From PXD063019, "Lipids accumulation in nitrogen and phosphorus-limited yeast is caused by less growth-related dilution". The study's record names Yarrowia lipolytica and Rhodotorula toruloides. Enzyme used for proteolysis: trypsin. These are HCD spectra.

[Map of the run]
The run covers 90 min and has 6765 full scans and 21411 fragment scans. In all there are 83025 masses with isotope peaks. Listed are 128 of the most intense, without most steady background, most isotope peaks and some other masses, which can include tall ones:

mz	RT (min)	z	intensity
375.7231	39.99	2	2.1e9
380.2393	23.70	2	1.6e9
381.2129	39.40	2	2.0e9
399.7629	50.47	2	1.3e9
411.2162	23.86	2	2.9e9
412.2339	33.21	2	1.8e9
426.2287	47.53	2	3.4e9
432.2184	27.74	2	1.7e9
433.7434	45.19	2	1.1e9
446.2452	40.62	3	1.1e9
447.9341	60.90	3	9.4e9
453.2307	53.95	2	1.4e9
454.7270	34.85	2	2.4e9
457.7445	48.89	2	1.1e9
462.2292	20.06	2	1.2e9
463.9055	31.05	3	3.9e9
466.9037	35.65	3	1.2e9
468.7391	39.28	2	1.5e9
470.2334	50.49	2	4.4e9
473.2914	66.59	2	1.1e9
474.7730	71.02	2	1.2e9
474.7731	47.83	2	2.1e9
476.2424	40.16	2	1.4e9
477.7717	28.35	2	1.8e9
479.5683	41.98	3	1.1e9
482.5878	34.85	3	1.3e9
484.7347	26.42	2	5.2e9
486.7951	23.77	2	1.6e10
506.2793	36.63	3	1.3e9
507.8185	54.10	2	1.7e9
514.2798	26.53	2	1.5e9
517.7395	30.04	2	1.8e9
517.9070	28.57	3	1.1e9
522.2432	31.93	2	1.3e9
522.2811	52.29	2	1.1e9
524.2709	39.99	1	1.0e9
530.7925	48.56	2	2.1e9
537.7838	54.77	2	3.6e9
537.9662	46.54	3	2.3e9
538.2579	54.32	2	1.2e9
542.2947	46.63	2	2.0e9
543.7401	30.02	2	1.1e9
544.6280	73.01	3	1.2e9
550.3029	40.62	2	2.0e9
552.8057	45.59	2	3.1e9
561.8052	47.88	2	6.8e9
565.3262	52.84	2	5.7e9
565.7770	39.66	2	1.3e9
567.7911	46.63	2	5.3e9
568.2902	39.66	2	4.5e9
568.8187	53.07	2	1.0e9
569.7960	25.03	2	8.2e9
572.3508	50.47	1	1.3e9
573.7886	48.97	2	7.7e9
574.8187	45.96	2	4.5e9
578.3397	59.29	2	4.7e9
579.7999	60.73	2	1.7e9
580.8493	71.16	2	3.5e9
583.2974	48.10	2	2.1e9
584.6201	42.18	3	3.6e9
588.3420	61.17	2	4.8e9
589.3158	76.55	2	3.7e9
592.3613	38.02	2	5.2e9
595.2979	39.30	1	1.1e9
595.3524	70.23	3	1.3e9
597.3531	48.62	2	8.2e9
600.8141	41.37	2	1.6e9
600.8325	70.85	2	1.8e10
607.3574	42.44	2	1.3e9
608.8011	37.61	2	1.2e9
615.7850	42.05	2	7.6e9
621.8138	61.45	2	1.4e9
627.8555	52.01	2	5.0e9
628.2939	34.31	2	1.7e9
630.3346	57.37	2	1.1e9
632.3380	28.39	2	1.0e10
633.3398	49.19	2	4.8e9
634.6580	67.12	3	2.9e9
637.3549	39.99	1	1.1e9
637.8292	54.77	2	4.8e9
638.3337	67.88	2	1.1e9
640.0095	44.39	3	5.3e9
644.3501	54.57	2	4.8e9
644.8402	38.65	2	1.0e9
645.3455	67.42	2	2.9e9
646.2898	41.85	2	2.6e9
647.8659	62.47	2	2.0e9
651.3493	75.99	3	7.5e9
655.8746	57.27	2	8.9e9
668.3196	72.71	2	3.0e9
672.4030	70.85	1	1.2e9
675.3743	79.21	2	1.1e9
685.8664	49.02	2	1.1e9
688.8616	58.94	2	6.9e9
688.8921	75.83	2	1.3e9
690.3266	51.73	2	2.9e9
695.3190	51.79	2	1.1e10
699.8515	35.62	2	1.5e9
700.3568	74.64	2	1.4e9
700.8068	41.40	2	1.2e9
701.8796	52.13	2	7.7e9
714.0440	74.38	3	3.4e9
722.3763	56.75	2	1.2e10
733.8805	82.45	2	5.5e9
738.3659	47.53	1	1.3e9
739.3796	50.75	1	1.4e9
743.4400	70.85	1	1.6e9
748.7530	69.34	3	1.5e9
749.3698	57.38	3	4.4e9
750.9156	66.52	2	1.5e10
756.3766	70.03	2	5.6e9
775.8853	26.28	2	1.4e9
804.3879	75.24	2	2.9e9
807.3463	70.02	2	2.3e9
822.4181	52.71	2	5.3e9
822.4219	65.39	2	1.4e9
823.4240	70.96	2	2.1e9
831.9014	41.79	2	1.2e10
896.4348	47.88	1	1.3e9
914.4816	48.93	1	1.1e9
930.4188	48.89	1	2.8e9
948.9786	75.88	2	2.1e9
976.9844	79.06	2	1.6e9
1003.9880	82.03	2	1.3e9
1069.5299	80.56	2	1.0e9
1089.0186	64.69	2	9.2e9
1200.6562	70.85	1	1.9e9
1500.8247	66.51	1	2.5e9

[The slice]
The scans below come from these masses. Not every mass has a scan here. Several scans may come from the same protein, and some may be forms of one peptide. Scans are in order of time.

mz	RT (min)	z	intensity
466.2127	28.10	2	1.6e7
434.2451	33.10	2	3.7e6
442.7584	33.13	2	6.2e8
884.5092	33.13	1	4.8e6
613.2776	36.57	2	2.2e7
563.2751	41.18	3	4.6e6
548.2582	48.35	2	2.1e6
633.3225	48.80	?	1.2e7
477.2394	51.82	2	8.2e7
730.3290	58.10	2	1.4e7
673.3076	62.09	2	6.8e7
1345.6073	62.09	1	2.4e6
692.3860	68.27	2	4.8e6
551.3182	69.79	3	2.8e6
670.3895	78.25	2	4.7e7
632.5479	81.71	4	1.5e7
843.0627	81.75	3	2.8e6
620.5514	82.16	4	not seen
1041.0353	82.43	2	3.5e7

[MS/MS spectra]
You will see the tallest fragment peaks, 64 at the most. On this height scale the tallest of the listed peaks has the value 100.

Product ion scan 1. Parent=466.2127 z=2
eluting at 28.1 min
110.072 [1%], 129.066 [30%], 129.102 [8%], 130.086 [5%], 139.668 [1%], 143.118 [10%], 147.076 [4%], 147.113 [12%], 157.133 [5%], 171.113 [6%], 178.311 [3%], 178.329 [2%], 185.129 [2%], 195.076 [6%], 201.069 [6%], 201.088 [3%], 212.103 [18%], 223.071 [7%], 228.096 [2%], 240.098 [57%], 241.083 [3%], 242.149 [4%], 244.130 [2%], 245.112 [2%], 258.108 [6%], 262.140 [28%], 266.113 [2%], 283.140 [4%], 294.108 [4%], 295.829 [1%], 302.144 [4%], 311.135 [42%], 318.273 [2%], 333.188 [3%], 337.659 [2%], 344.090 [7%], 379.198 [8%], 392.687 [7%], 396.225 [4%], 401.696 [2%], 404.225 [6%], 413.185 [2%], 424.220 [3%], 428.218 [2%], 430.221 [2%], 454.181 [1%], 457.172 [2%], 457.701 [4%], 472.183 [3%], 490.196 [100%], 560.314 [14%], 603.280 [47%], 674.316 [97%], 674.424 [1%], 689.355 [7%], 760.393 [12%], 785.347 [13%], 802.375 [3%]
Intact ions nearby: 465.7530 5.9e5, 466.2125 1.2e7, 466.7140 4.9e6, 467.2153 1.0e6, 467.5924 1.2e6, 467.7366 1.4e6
Candidate peptides: {"EQALC(+125.05)DK": 0.99}
Peak annotations: y1 (147.113) | y2 (262.140) | y3 (490.196) | y4 (603.280) | y4^2+ (302.144) | y5 (674.316) | y5^2+ (337.659) | y6 (802.375) | y6^2+ (401.696) | b2 (258.108) | y1-H2O (129.102) | y1-NH3 (130.086) | y2-H2O (244.130) | y2-NH3 (245.112) | y3-H2O (472.183) | y6-NH3 (785.347) | y6-H2O^2+ (392.687) | b2-H2O (240.098) | b2-NH3 (241.083) | b3-H2O (311.135) | b4-H2O (424.220) | precursor-NH3^2+ (457.701) | int(AL-CO) (157.133) | int(AL) (185.129) | int(C(+125.05)D) (344.090) | int(ALC(+125.05)) (413.185) | int(LC(+125.05)D) (457.172)

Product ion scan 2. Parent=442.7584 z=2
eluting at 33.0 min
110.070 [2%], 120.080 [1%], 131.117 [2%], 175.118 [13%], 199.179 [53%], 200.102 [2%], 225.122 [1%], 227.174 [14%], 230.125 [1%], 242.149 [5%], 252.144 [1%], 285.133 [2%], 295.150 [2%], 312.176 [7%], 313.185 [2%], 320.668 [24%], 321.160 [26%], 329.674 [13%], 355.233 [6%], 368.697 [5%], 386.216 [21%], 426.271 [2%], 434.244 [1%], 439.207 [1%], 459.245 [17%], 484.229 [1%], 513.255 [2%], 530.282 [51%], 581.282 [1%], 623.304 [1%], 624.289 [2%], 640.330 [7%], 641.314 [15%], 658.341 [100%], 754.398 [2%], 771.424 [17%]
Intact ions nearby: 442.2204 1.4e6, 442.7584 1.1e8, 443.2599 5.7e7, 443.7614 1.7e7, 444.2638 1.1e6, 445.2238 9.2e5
Candidate peptides: {"LLQAFHR": 0.99}
Peak annotations: y1 (175.118) | y2 (312.176) | y3 (459.245) | y4 (530.282) | y5 (658.341) | y5^2+ (329.674) | y6 (771.424) | y6^2+ (386.216) | b2 (227.174) | b3 (355.233) | b4 (426.271) | y2-NH3 (295.150) | y4-NH3 (513.255) | y5-NH3 (641.314) | y5-NH3^2+ (321.160) | y6-NH3 (754.398) | a2 (199.179) | precursor-NH3^2+ (434.244) | int(QA) (200.102) | int(LQ) (242.149) | int(FH) (285.133) | int(LQA) (313.185) | int(QAFH) (484.229) | imm H (110.070) | imm F (120.080)

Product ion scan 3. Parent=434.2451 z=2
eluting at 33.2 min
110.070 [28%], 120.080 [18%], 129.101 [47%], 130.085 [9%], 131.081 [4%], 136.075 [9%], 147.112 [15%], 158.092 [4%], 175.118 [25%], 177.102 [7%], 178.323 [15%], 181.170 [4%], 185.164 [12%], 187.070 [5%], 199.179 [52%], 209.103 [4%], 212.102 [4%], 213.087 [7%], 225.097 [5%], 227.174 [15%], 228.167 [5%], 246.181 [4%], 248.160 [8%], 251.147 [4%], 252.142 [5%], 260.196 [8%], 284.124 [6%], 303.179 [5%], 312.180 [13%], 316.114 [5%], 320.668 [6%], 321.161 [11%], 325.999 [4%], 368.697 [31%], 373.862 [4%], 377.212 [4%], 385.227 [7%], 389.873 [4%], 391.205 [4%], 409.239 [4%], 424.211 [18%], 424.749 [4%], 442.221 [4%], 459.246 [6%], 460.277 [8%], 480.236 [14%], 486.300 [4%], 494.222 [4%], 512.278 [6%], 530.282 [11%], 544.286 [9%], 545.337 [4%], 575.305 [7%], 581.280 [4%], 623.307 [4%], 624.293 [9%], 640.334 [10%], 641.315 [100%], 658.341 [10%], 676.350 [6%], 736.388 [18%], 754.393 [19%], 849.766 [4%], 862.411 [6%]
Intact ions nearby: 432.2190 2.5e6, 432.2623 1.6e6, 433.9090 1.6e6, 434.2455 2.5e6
Relative to scan 2, the neutral mass is about 17.03 Da lighter. Recurring here: that scan's b2, y1, y2, y3 and y4. Moved by the same mass, divided by the ion's charge: scan 2's b4 to 409.239, y5 to 641.315, y5^2+ to 321.161, y6 to 754.393.
Candidate peptides: {"LLQ(-17.03)AFHR": 0.75, "none of these": 0.25}
Peak annotations: y1 (175.118) | y2 (312.180) | y3 (459.246) | y4 (530.282) | y5 (641.315) | y5^2+ (321.161) | y6 (754.393) | b2 (227.174) | b4 (409.239) | y1-NH3 (158.092) | y3-NH3 (442.221) | y5-NH3 (624.293) | b6-NH3 (676.350) | a2 (199.179) | imm H (110.070) | imm F (120.080)

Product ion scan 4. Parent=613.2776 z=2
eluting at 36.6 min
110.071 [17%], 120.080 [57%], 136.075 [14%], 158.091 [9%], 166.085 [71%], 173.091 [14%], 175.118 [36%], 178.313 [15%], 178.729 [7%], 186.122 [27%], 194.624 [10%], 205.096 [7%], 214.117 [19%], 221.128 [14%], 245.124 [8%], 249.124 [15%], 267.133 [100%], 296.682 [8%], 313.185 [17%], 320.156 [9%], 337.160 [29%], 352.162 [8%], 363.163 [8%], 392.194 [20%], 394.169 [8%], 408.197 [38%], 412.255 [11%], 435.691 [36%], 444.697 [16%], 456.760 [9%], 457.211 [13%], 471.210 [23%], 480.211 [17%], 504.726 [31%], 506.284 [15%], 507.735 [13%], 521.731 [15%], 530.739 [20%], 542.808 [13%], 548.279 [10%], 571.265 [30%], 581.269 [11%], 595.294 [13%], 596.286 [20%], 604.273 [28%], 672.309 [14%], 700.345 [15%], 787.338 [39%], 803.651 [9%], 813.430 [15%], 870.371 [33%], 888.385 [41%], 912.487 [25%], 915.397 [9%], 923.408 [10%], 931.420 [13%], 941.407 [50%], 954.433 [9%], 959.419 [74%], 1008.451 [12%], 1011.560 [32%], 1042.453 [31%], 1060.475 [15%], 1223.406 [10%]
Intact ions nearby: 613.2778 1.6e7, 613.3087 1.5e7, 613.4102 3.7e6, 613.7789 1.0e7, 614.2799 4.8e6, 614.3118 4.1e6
Candidate peptides: {"AQHAYTDTATF": 0.99}
Peak annotations: y1 (166.085) | y2 (267.133) | b3 (337.160) | b4 (408.197) | b5 (571.265) | b6 (672.309) | b7 (787.338) | b7^2+ (394.169) | b8 (888.385) | b8^2+ (444.697) | b9 (959.419) | b9^2+ (480.211) | b10 (1060.475) | b10^2+ (530.739) | y2-H2O (249.124) | y3-H2O (320.156) | y9-H2O (1008.451) | y9-H2O^2+ (504.726) | b8-H2O (870.371) | b8-H2O^2+ (435.691) | b9-H2O (941.407) | b9-H2O^2+ (471.210) | b10-H2O (1042.453) | b10-H2O^2+ (521.731) | a9 (931.420) | precursor-H2O^2+ (604.273) | int(TA) (173.091) | imm H (110.071) | imm F (120.080) | imm Y (136.075)

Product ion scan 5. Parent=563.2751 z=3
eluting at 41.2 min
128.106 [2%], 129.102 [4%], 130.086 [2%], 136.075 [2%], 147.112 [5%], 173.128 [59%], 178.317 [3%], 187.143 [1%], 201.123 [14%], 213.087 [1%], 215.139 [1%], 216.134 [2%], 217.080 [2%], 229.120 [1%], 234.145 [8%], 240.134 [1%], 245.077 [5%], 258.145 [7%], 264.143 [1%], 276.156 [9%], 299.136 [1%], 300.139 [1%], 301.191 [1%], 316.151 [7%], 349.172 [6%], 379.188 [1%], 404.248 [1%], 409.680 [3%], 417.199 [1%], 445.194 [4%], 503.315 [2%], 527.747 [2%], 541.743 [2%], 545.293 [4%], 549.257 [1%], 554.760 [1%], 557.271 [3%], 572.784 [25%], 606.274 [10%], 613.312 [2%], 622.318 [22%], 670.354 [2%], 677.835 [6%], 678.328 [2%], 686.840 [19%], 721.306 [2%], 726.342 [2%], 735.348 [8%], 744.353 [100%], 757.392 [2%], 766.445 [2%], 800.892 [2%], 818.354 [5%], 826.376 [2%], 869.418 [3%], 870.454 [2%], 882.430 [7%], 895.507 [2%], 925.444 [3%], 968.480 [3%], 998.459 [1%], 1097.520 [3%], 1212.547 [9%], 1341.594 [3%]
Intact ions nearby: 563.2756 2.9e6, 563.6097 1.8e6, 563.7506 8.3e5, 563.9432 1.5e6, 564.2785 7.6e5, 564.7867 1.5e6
Candidate peptides: {"SLDEVGRLPDGGTDEK": 0.99}
Peak annotations: y1 (147.112) | y2 (276.156) | y5 (549.257) | y6 (606.274) | y7 (721.306) | y8 (818.354) | y8^2+ (409.680) | y11^2+ (572.784) | y12^2+ (622.318) | y13^2+ (686.840) | y14^2+ (744.353) | y15^2+ (800.892) | b2 (201.123) | b3 (316.151) | b4 (445.194) | b7 (757.392) | y1-H2O (129.102) | y1-NH3 (130.086) | y2-H2O (258.145) | y12-H2O^2+ (613.312) | y13-H2O^2+ (677.835) | y13-NH3^2+ (678.328) | y14-H2O^2+ (735.348) | a2 (173.128) | a4 (417.199) | precursor-H2O^3+ (557.271) | int(PD) (213.087) | int(TD) (217.080) | int(LD) (229.120) | int(DE) (245.077)

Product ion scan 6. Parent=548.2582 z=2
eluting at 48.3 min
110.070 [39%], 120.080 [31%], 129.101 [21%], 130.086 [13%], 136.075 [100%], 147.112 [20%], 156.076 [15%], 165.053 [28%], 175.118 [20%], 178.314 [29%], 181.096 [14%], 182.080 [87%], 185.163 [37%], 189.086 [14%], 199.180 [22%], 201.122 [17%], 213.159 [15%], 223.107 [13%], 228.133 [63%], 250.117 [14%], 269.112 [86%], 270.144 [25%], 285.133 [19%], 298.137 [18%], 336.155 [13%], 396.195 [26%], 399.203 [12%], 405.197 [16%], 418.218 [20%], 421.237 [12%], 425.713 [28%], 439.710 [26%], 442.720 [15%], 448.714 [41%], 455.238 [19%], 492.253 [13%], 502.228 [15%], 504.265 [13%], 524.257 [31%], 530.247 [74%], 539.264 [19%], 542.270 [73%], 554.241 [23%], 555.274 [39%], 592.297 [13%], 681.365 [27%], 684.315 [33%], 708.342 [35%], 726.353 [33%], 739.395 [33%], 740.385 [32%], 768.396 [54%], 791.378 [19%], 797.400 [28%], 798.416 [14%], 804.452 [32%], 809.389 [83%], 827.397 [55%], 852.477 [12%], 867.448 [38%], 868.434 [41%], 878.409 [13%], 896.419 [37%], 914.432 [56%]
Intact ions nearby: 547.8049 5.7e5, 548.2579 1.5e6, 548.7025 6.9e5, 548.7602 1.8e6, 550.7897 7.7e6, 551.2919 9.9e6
Candidate peptides: {"HFGLSPSTSY": 0.99}
Peak annotations: y1 (182.080) | y2 (269.112) | y5 (554.241) | b2 (285.133) | b4 (455.238) | b5 (542.270) | b7 (726.353) | b8 (827.397) | b9 (914.432) | b5-H2O (524.257) | b7-H2O (708.342) | b8-H2O (809.389) | b8-H2O^2+ (405.197) | b9-H2O (896.419) | b9-H2O^2+ (448.714) | int(ST) (189.086) | int(LS) (201.122) | imm H (110.070) | imm F (120.080) | imm Y (136.075)

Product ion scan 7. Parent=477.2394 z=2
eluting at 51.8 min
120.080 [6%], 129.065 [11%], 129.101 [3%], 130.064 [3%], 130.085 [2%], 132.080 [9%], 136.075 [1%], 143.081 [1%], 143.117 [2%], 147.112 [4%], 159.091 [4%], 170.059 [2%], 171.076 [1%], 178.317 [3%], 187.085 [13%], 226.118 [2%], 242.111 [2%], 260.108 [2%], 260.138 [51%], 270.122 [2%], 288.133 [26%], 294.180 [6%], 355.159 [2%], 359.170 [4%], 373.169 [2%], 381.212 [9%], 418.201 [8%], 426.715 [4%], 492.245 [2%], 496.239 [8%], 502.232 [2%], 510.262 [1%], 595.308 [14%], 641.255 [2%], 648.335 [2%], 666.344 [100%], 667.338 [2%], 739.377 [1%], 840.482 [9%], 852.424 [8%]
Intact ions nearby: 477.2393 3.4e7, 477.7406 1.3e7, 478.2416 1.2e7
Candidate peptides: {"TWAVDSFK": 0.99}
Peak annotations: y1 (147.112) | y2 (294.180) | y3 (381.212) | y4 (496.239) | y5 (595.308) | y6 (666.344) | y7 (852.424) | y7^2+ (426.715) | b2 (288.133) | b3 (359.170) | y1-H2O (129.101) | y1-NH3 (130.085) | y6-H2O (648.335) | y7-NH3^2+ (418.201) | b2-H2O (270.122) | a2 (260.138) | int(AVDS) (373.169) | imm F (120.080) | imm W (159.091)

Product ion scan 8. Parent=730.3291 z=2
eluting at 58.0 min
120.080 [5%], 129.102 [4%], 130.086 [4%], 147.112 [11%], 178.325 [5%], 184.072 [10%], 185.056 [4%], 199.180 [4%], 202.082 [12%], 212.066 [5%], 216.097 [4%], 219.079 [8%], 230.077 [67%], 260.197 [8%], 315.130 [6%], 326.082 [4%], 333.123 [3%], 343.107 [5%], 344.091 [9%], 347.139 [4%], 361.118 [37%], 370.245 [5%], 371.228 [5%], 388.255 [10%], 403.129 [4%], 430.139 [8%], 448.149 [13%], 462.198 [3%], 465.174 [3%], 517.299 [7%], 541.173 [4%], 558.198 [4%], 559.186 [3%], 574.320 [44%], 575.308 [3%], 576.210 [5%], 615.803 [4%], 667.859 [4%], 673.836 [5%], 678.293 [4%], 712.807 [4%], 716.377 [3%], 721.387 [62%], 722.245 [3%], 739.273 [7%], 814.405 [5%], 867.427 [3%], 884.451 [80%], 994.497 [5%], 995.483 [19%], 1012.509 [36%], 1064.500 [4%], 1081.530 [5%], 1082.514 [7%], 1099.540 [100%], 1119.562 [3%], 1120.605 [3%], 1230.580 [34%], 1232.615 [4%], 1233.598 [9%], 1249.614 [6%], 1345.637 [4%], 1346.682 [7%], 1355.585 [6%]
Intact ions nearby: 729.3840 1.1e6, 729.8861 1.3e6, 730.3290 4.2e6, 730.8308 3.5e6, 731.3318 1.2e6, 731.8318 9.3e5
Candidate peptides: {"NDMSQYFGEQLK": 0.99}
Peak annotations: y1 (147.112) | y2 (260.197) | y3 (388.255) | y4 (517.299) | y5 (574.320) | y6 (721.387) | y7 (884.451) | y8 (1012.509) | y9 (1099.540) | y10 (1230.580) | b2 (230.077) | b3 (361.118) | b4 (448.149) | b5 (576.210) | b6 (739.273) | y1-H2O (129.102) | y1-NH3 (130.086) | y3-H2O (370.245) | y3-NH3 (371.228) | y7-NH3 (867.427) | y8-H2O (994.497) | y8-NH3 (995.483) | y9-H2O (1081.530) | y9-NH3 (1082.514) | b2-H2O (212.066) | b3-H2O (343.107) | b3-NH3 (344.091) | b4-H2O (430.139) | b5-H2O (558.198) | b5-NH3 (559.186) | b6-NH3 (722.245) | a2 (202.082) | a3 (333.123) | int(SQ) (216.097) | int(MS) (219.079) | int(GEQ) (315.130) | int(MSQ) (347.139) | int(FGEQ) (462.198) | imm F (120.080)

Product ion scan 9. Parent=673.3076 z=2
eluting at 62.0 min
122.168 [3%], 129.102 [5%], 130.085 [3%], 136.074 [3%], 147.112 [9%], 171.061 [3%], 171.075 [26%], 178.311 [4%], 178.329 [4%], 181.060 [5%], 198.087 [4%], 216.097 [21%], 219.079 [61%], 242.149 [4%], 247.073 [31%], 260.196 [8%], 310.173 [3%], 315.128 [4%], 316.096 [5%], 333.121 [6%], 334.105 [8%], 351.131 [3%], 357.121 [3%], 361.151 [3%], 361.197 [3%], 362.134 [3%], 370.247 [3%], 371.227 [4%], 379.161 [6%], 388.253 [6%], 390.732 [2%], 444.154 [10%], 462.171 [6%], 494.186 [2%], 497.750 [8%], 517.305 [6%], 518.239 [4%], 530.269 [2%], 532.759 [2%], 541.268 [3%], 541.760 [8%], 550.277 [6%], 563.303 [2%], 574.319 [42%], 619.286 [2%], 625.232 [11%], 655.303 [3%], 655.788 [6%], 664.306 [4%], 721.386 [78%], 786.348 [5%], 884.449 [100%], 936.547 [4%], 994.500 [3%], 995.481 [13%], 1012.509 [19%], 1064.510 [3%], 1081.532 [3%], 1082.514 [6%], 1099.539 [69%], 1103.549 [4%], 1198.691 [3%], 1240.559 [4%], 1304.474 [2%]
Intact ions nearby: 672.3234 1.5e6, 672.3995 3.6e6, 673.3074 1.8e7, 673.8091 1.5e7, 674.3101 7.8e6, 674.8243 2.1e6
Relative to scan 8, the neutral mass is about 114.04 Da lighter. Recurring here: that scan's y2, y3, y4, y5, y6, y7, y8 and y9. Shifted by that mass: scan 8's b3 to 247.073 (b2 here), b4 to 334.105 (b3 here), b5 to 462.171 (b4 here), b6 to 625.232 (b5 here).
Candidate peptides: {"DMSQYFGEQLK": 0.99}
Peak annotations: y1 (147.112) | y2 (260.196) | y3 (388.253) | y4 (517.305) | y5 (574.319) | y6 (721.386) | y6^2+ (361.197) | y7 (884.449) | y8 (1012.509) | y9 (1099.539) | y9^2+ (550.277) | b2 (247.073) | b3 (334.105) | b4 (462.171) | b5 (625.232) | y1-H2O (129.102) | y1-NH3 (130.085) | y3-H2O (370.247) | y3-NH3 (371.227) | y8-H2O (994.500) | y8-NH3 (995.481) | y8-H2O^2+ (497.750) | y9-H2O (1081.532) | y9-NH3 (1082.514) | y9-H2O^2+ (541.268) | y9-NH3^2+ (541.760) | b3-H2O (316.096) | b4-H2O (444.154) | a2 (219.079) | precursor-H2O^2+ (664.306) | int(SQ-H2O) (198.087) | int(SQ) (216.097) | int(QL) (242.149) | int(GEQ) (315.128) | int(SQY-H2O) (361.151) | int(SQY) (379.161) | imm Y (136.074)

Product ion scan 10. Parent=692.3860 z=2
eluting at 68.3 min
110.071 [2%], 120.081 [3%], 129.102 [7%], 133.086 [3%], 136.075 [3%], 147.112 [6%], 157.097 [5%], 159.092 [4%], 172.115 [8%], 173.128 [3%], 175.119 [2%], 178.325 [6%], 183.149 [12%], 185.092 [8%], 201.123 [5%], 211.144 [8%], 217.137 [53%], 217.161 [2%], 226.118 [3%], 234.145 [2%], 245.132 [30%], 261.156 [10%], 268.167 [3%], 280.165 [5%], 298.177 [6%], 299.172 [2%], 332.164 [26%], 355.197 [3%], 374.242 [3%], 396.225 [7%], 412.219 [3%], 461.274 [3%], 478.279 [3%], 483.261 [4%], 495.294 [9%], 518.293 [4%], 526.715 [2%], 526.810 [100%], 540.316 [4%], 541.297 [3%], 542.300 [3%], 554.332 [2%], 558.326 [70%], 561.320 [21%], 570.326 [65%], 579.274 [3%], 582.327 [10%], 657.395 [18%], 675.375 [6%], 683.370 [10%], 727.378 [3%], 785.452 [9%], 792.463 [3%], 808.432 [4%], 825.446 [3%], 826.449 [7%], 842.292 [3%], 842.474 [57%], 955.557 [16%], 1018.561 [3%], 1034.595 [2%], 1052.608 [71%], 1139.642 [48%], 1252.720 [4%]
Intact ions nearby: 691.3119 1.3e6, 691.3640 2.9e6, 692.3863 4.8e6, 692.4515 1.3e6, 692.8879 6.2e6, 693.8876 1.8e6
Candidate peptides: {"MLSPLGQVPSLNK": 0.99}
Peak annotations: y1 (147.112) | y2 (261.156) | y3 (374.242) | y4 (461.274) | y5 (558.326) | y6 (657.395) | y7 (785.452) | y8 (842.474) | y9 (955.557) | y9^2+ (478.279) | y10 (1052.608) | y10^2+ (526.810) | y11 (1139.642) | y11^2+ (570.326) | y12 (1252.720) | b2 (245.132) | b3 (332.164) | b5 (542.300) | b7 (727.378) | b8 (826.449) | y1-H2O (129.102) | y5-H2O (540.316) | y5-NH3 (541.297) | y8-NH3 (825.446) | y10-H2O (1034.595) | y10-NH3^2+ (518.293) | y11-H2O^2+ (561.320) | b8-H2O (808.432) | a2 (217.137) | int(SP-CO) (157.097) | int(LS-CO) (173.128) | int(PL-CO) (183.149) | int(SP) (185.092) | int(LS) (201.123) | int(PL) (211.144) | int(PLG) (268.167) | int(LSP-H2O) (280.165) | int(LSP) (298.177) | int(LGQ) (299.172) | int(SPLG) (355.197) | int(PLGQ) (396.225) | int(QVPS) (412.219) | int(PLGQV) (495.294)

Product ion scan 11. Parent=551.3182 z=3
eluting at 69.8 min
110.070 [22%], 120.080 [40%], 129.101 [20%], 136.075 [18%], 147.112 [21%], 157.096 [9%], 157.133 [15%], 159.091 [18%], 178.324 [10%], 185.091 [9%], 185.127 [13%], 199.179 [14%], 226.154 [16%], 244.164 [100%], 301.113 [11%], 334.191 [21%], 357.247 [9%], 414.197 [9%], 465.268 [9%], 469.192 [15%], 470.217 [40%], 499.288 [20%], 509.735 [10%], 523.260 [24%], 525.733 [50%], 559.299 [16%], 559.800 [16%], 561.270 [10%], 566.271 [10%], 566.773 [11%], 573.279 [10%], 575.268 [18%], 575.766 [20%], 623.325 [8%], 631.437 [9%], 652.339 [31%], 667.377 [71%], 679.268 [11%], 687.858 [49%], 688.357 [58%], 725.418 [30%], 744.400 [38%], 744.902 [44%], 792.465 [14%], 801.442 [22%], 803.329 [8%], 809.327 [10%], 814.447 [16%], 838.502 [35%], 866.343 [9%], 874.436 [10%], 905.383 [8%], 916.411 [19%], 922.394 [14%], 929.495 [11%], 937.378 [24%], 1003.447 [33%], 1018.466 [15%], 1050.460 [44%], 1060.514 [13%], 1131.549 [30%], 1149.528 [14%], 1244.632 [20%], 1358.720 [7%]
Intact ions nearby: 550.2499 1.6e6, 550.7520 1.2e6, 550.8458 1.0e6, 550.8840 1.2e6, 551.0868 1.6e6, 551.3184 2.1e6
Candidate peptides: {"KDPVATLLFPAPASPK": 0.90}
Peak annotations: y1 (147.112) | y2 (244.164) | y5 (499.288) | y7 (667.377) | y7^2+ (334.191) | y8 (814.447) | b7 (725.418) | b8 (838.502) | y1-H2O (129.101) | y2-H2O (226.154) | y3-H2O^2+ (157.096) | b15-NH3^2+ (744.902) | imm F (120.080)

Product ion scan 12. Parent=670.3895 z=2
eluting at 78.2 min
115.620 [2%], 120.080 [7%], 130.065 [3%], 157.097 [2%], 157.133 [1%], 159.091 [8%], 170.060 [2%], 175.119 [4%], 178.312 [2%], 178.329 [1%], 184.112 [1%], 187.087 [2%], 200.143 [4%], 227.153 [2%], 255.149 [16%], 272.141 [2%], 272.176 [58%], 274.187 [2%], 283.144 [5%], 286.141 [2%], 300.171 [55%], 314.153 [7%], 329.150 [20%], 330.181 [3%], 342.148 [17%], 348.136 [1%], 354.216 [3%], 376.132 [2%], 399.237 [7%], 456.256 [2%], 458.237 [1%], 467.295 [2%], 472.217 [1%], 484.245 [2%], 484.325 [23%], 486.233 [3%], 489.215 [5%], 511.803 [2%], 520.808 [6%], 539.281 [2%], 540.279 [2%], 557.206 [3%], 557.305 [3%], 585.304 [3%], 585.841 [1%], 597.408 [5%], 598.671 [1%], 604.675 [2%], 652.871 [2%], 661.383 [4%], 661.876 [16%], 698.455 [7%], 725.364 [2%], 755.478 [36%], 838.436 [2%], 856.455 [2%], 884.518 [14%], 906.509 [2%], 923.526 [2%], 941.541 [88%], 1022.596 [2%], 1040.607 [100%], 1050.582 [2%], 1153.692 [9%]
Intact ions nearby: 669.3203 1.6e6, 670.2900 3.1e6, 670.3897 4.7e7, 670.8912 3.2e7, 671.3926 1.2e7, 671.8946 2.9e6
Candidate peptides: {"WLVGEGTIPIVR": 0.99}
Peak annotations: y1 (175.119) | y2 (274.187) | y4 (484.325) | y5 (597.408) | y6 (698.455) | y7 (755.478) | y8 (884.518) | y9 (941.541) | y10 (1040.607) | y10^2+ (520.808) | y11 (1153.692) | b2 (300.171) | b3 (399.237) | b4 (456.256) | b5 (585.304) | b8 (856.455) | y4-NH3 (467.295) | y9-H2O (923.526) | y10-H2O (1022.596) | y10-H2O^2+ (511.803) | b7-H2O (725.364) | a2 (272.176) | a5 (557.305) | precursor-H2O^2+ (661.383) | precursor-NH3^2+ (661.876) | int(VG) (157.097) | int(VGE) (286.141) | imm W (159.091)

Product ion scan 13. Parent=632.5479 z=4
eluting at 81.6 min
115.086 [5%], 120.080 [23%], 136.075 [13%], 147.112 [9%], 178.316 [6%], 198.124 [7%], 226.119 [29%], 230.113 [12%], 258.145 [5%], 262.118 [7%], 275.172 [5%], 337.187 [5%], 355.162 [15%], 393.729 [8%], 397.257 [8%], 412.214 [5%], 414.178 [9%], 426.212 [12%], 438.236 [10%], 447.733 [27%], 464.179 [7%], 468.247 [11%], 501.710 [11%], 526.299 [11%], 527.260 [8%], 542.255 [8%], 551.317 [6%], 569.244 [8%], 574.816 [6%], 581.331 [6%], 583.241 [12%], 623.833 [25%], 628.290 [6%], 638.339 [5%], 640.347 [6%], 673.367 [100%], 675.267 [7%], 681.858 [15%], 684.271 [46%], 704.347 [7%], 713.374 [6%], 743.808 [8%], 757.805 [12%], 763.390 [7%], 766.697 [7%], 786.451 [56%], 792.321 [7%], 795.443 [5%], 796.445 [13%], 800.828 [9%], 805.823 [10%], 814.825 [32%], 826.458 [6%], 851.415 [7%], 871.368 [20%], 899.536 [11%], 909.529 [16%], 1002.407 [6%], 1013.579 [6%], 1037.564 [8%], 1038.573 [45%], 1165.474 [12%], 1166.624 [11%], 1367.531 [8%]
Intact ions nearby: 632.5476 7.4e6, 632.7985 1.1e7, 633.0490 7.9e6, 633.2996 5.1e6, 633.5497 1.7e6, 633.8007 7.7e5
Candidate peptides: {"TQIHSHFC(+47.98)YSDFNLIFEHIK": 0.90}
Peak annotations: y1 (147.112) | y3 (397.257) | y4 (526.299) | y5 (673.367) | y5^2+ (337.187) | y6 (786.451) | y6^2+ (393.729) | y7 (899.536) | y8 (1013.579) | y10^2+ (638.339) | y11^2+ (681.858) | y12^2+ (763.390) | y18^3+ (766.697) | b2 (230.113) | b6 (704.347) | b7 (851.415) | b7^2+ (426.212) | b8 (1002.407) | b8^2+ (501.710) | b9 (1165.474) | b9^2+ (583.241) | b11 (1367.531) | b11^2+ (684.271) | b12^2+ (757.805) | b13^2+ (814.825) | b14^2+ (871.368) | b11-H2O^2+ (675.267) | b13-H2O^2+ (805.823) | precursor-NH3^4+ (628.290) | int(FN) (262.118) | int(FEH) (414.178) | int(SDFN) (464.179) | int(IFEH) (527.260) | imm F (120.080) | imm Y (136.075)

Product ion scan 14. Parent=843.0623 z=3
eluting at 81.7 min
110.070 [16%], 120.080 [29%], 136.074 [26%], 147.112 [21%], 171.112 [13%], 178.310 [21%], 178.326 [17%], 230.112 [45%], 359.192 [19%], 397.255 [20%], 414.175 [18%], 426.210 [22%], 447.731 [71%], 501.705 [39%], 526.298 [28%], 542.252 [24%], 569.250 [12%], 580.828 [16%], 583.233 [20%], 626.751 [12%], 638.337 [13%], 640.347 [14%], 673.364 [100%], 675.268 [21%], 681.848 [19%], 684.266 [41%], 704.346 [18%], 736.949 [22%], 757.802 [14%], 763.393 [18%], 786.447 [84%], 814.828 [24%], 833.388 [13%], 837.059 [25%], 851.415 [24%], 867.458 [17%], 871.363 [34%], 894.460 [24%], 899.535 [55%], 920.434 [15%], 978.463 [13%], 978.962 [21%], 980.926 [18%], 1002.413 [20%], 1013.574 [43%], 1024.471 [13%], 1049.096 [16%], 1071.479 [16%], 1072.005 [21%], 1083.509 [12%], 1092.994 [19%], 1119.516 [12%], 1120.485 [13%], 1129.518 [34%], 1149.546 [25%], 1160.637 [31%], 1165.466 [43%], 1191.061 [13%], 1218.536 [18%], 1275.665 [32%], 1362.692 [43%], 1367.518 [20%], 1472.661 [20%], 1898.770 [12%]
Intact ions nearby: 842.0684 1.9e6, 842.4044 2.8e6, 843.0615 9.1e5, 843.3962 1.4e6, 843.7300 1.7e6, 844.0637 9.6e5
The same neutral mass as scan 13, in a different charge state and at about the same time. Recurring here: that scan's y4, y5, y6, y7, y8, y10^2+, y11^2+ and y12^2+.
Candidate peptides: {"TQIHSHFC(+47.98)YSDFNLIFEHIK": 0.90}
Peak annotations: y1 (147.112) | y3 (397.255) | y4 (526.298) | y5 (673.364) | y6 (786.447) | y7 (899.535) | y8 (1013.574) | y9 (1160.637) | y9^2+ (580.828) | y10 (1275.665) | y10^2+ (638.337) | y11 (1362.692) | y11^2+ (681.848) | y12^2+ (763.393) | y16^2+ (1024.471) | y17^2+ (1092.994) | y18^2+ (1149.546) | b2 (230.112) | b6 (704.346) | b7 (851.415) | b7^2+ (426.210) | b8 (1002.413) | b8^2+ (501.705) | b9 (1165.466) | b9^2+ (583.233) | b10^2+ (626.751) | b11 (1367.518) | b11^2+ (684.266) | b12^2+ (757.802) | b13^2+ (814.828) | b14^2+ (871.363) | b11-H2O^2+ (675.268) | precursor-H2O^3+ (837.059) | int(FEH) (414.175) | imm H (110.070) | imm F (120.080) | imm Y (136.074)

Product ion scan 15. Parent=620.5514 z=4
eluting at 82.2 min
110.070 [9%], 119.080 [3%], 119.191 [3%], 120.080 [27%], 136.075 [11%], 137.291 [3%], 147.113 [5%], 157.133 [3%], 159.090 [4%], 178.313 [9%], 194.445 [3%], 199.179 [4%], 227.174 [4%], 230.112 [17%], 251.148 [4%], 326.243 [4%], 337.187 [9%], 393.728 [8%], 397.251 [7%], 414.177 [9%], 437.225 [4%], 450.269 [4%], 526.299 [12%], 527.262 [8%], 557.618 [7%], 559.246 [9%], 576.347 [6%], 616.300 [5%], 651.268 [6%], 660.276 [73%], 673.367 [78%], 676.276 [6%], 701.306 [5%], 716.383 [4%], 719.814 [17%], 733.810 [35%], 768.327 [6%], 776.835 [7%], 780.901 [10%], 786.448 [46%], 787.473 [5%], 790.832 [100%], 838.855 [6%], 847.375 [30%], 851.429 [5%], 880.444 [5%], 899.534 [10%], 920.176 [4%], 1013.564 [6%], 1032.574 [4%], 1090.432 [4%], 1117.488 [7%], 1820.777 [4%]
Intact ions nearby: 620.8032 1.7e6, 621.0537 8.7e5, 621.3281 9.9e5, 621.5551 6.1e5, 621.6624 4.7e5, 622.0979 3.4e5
Relative to scan 13, the neutral mass is about 47.99 Da lighter. The peaks in common include that scan's y1, y3, y4, y5, y5^2+, y6, y6^2+ and y7. Shifted by that mass, divided by the ion's charge: that scan's b9 to 1117.488, b9^2+ to 559.246, b11^2+ to 660.276, b12^2+ to 733.810, b13^2+ to 790.832.
Candidate peptides: {"TQIHSHFCYSDFNLIFEHIK": 0.99}
Peak annotations: y1 (147.113) | y3 (397.251) | y4 (526.299) | y5 (673.367) | y5^2+ (337.187) | y6 (786.448) | y6^2+ (393.728) | y7 (899.534) | y7^2+ (450.269) | b2 (230.112) | b9 (1117.488) | b9^2+ (559.246) | b11^2+ (660.276) | b12^2+ (733.810) | b13^2+ (790.832) | b14^2+ (847.375) | b11-H2O^2+ (651.268) | b14-NH3^2+ (838.855) | precursor-NH3^4+ (616.300) | int(LI-CO) (199.179) | int(LI) (227.174) | int(IH) (251.148) | int(FEH) (414.177) | int(IFEH) (527.262) | imm H (110.070) | imm F (120.080) | imm Y (136.075)

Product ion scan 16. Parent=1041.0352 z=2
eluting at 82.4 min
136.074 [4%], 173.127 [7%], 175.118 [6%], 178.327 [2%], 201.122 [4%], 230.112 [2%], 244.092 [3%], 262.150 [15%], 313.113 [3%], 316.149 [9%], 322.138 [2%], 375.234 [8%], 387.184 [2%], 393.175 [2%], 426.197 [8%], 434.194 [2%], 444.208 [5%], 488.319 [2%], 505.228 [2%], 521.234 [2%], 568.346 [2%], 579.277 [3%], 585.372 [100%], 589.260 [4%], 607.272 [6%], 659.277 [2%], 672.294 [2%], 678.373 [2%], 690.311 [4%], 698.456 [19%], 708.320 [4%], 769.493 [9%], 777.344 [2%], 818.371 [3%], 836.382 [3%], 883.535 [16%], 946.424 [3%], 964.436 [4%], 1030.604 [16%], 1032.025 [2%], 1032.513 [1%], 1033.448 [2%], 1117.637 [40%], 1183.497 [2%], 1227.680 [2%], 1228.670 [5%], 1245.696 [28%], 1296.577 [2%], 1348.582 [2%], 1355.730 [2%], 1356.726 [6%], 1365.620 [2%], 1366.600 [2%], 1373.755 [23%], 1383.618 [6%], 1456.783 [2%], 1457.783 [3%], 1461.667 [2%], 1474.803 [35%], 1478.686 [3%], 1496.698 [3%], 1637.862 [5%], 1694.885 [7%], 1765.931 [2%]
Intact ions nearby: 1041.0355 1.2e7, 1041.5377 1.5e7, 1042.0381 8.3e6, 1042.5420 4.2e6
Candidate peptides: {"SLDAGYTQQSFNALPLLSR": 0.99}
Peak annotations: y1 (175.118) | y2 (262.150) | y3 (375.234) | y4 (488.319) | y5 (585.372) | y6 (698.456) | y7 (769.493) | y8 (883.535) | y9 (1030.604) | y10 (1117.637) | y11 (1245.696) | y12 (1373.755) | y13 (1474.803) | y14 (1637.862) | y15 (1694.885) | y16 (1765.931) | b2 (201.122) | b3 (316.149) | b4 (387.184) | b5 (444.208) | b6 (607.272) | b7 (708.320) | b8 (836.382) | b9 (964.436) | b13 (1383.618) | b14 (1496.698) | y5-NH3 (568.346) | y11-H2O (1227.680) | y11-NH3 (1228.670) | y12-H2O (1355.730) | y12-NH3 (1356.726) | y12-H2O^2+ (678.373) | y13-H2O (1456.783) | y13-NH3 (1457.783) | b5-H2O (426.197) | b6-H2O (589.260) | b7-H2O (690.311) | b8-H2O (818.371) | b9-H2O (946.424) | b10-H2O (1033.448) | b13-NH3 (1366.600) | b14-H2O (1478.686) | a2 (173.127) | a6 (579.277) | precursor-H2O^2+ (1032.025) | int(TQ) (230.112) | int(DAG) (244.092) | int(GYT) (322.138) | int(YTQ) (393.175) | int(YTQQ) (521.234) | imm Y (136.074)

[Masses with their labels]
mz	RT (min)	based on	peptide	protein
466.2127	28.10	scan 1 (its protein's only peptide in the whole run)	EQALC(+125.05)DK	Protein phosphatase PP2A regulatory subunit B (A0A511KC36) (rests on one peptide)
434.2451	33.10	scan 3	LLQ(-17.03)AFHR (uncertain)	5-methyltetrahydropteroyltriglutamate--homocysteine S-methyltransferase (A0A2T0A131), if the peptide is right
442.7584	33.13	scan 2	LLQAFHR	5-methyltetrahydropteroyltriglutamate--homocysteine S-methyltransferase (A0A2T0A131)
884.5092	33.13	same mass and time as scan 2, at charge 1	LLQAFHR	5-methyltetrahydropteroyltriglutamate--homocysteine S-methyltransferase (A0A2T0A131)
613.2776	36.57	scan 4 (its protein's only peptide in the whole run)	AQHAYTDTATF	Ubiquitin thioesterase OTU (A0A0K3CL79) (rests on one peptide)
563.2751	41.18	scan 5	SLDEVGRLPDGGTDEK	EKC/KEOPS complex subunit CGI121 (A0A2T0AAH5)
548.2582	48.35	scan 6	HFGLSPSTSY	EKC/KEOPS complex subunit CGI121 (A0A2T0AAH5)
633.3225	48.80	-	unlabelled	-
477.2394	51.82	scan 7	TWAVDSFK	5-methyltetrahydropteroyltriglutamate--homocysteine S-methyltransferase (A0A2T0A131)
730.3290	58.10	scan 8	NDMSQYFGEQLK	5-methyltetrahydropteroyltriglutamate--homocysteine S-methyltransferase (A0A2T0A131)
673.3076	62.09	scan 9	DMSQYFGEQLK	5-methyltetrahydropteroyltriglutamate--homocysteine S-methyltransferase (A0A2T0A131)
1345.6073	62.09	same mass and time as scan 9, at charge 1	DMSQYFGEQLK	5-methyltetrahydropteroyltriglutamate--homocysteine S-methyltransferase (A0A2T0A131)
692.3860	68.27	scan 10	MLSPLGQVPSLNK	Inner centromere protein ARK-binding domain-containing protein (A0A0K3C9C2)
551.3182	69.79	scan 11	KDPVATLLFPAPASPK	Inner centromere protein ARK-binding domain-containing protein (A0A0K3C9C2)
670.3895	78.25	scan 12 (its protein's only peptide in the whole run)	WLVGEGTIPIVR	Geranylgeranyl transferase type-2 subunit alpha (A0A511KJC3) (rests on one peptide)
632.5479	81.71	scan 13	TQIHSHFC(+47.98)YSDFNLIFEHIK	5-methyltetrahydropteroyltriglutamate--homocysteine S-methyltransferase (A0A2T0A131)
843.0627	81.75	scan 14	TQIHSHFC(+47.98)YSDFNLIFEHIK	5-methyltetrahydropteroyltriglutamate--homocysteine S-methyltransferase (A0A2T0A131)
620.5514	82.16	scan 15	TQIHSHFCYSDFNLIFEHIK	5-methyltetrahydropteroyltriglutamate--homocysteine S-methyltransferase (A0A2T0A131)
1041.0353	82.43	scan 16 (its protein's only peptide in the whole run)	SLDAGYTQQSFNALPLLSR	BY PROTMAP: gi|647402794|emb|CDR48995.1| RHTO0S22e00870g1_1 [Rhodosporidium toruloides] (A0A0K3CN26) (rests on one peptide)

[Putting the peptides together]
- Scans 2, 7, 8, 9, 13, 14 and 15: 5 peptides of 5-methyltetrahydropteroyltriglutamate--homocysteine S-methyltransferase (AAT19DRAFT_9825, A0A2T0A131). These scans cover residues 499-510, 630-637, 647-666 and 684-690 of its 767 residues. Scan 3 may belong here too.
- Scans 5 and 6: 2 peptides of EKC/KEOPS complex subunit CGI121 (AAT19DRAFT_14045, A0A2T0AAH5). These scans cover residues 106-115 and 152-167 of its 209 residues.
- Scans 10 and 11: 2 peptides of Inner centromere protein ARK-binding domain-containing protein (FGENESH: predicted gene_2.150, A0A0K3C9C2). These scans cover residues 84-99 and 122-134 of its 1320 residues.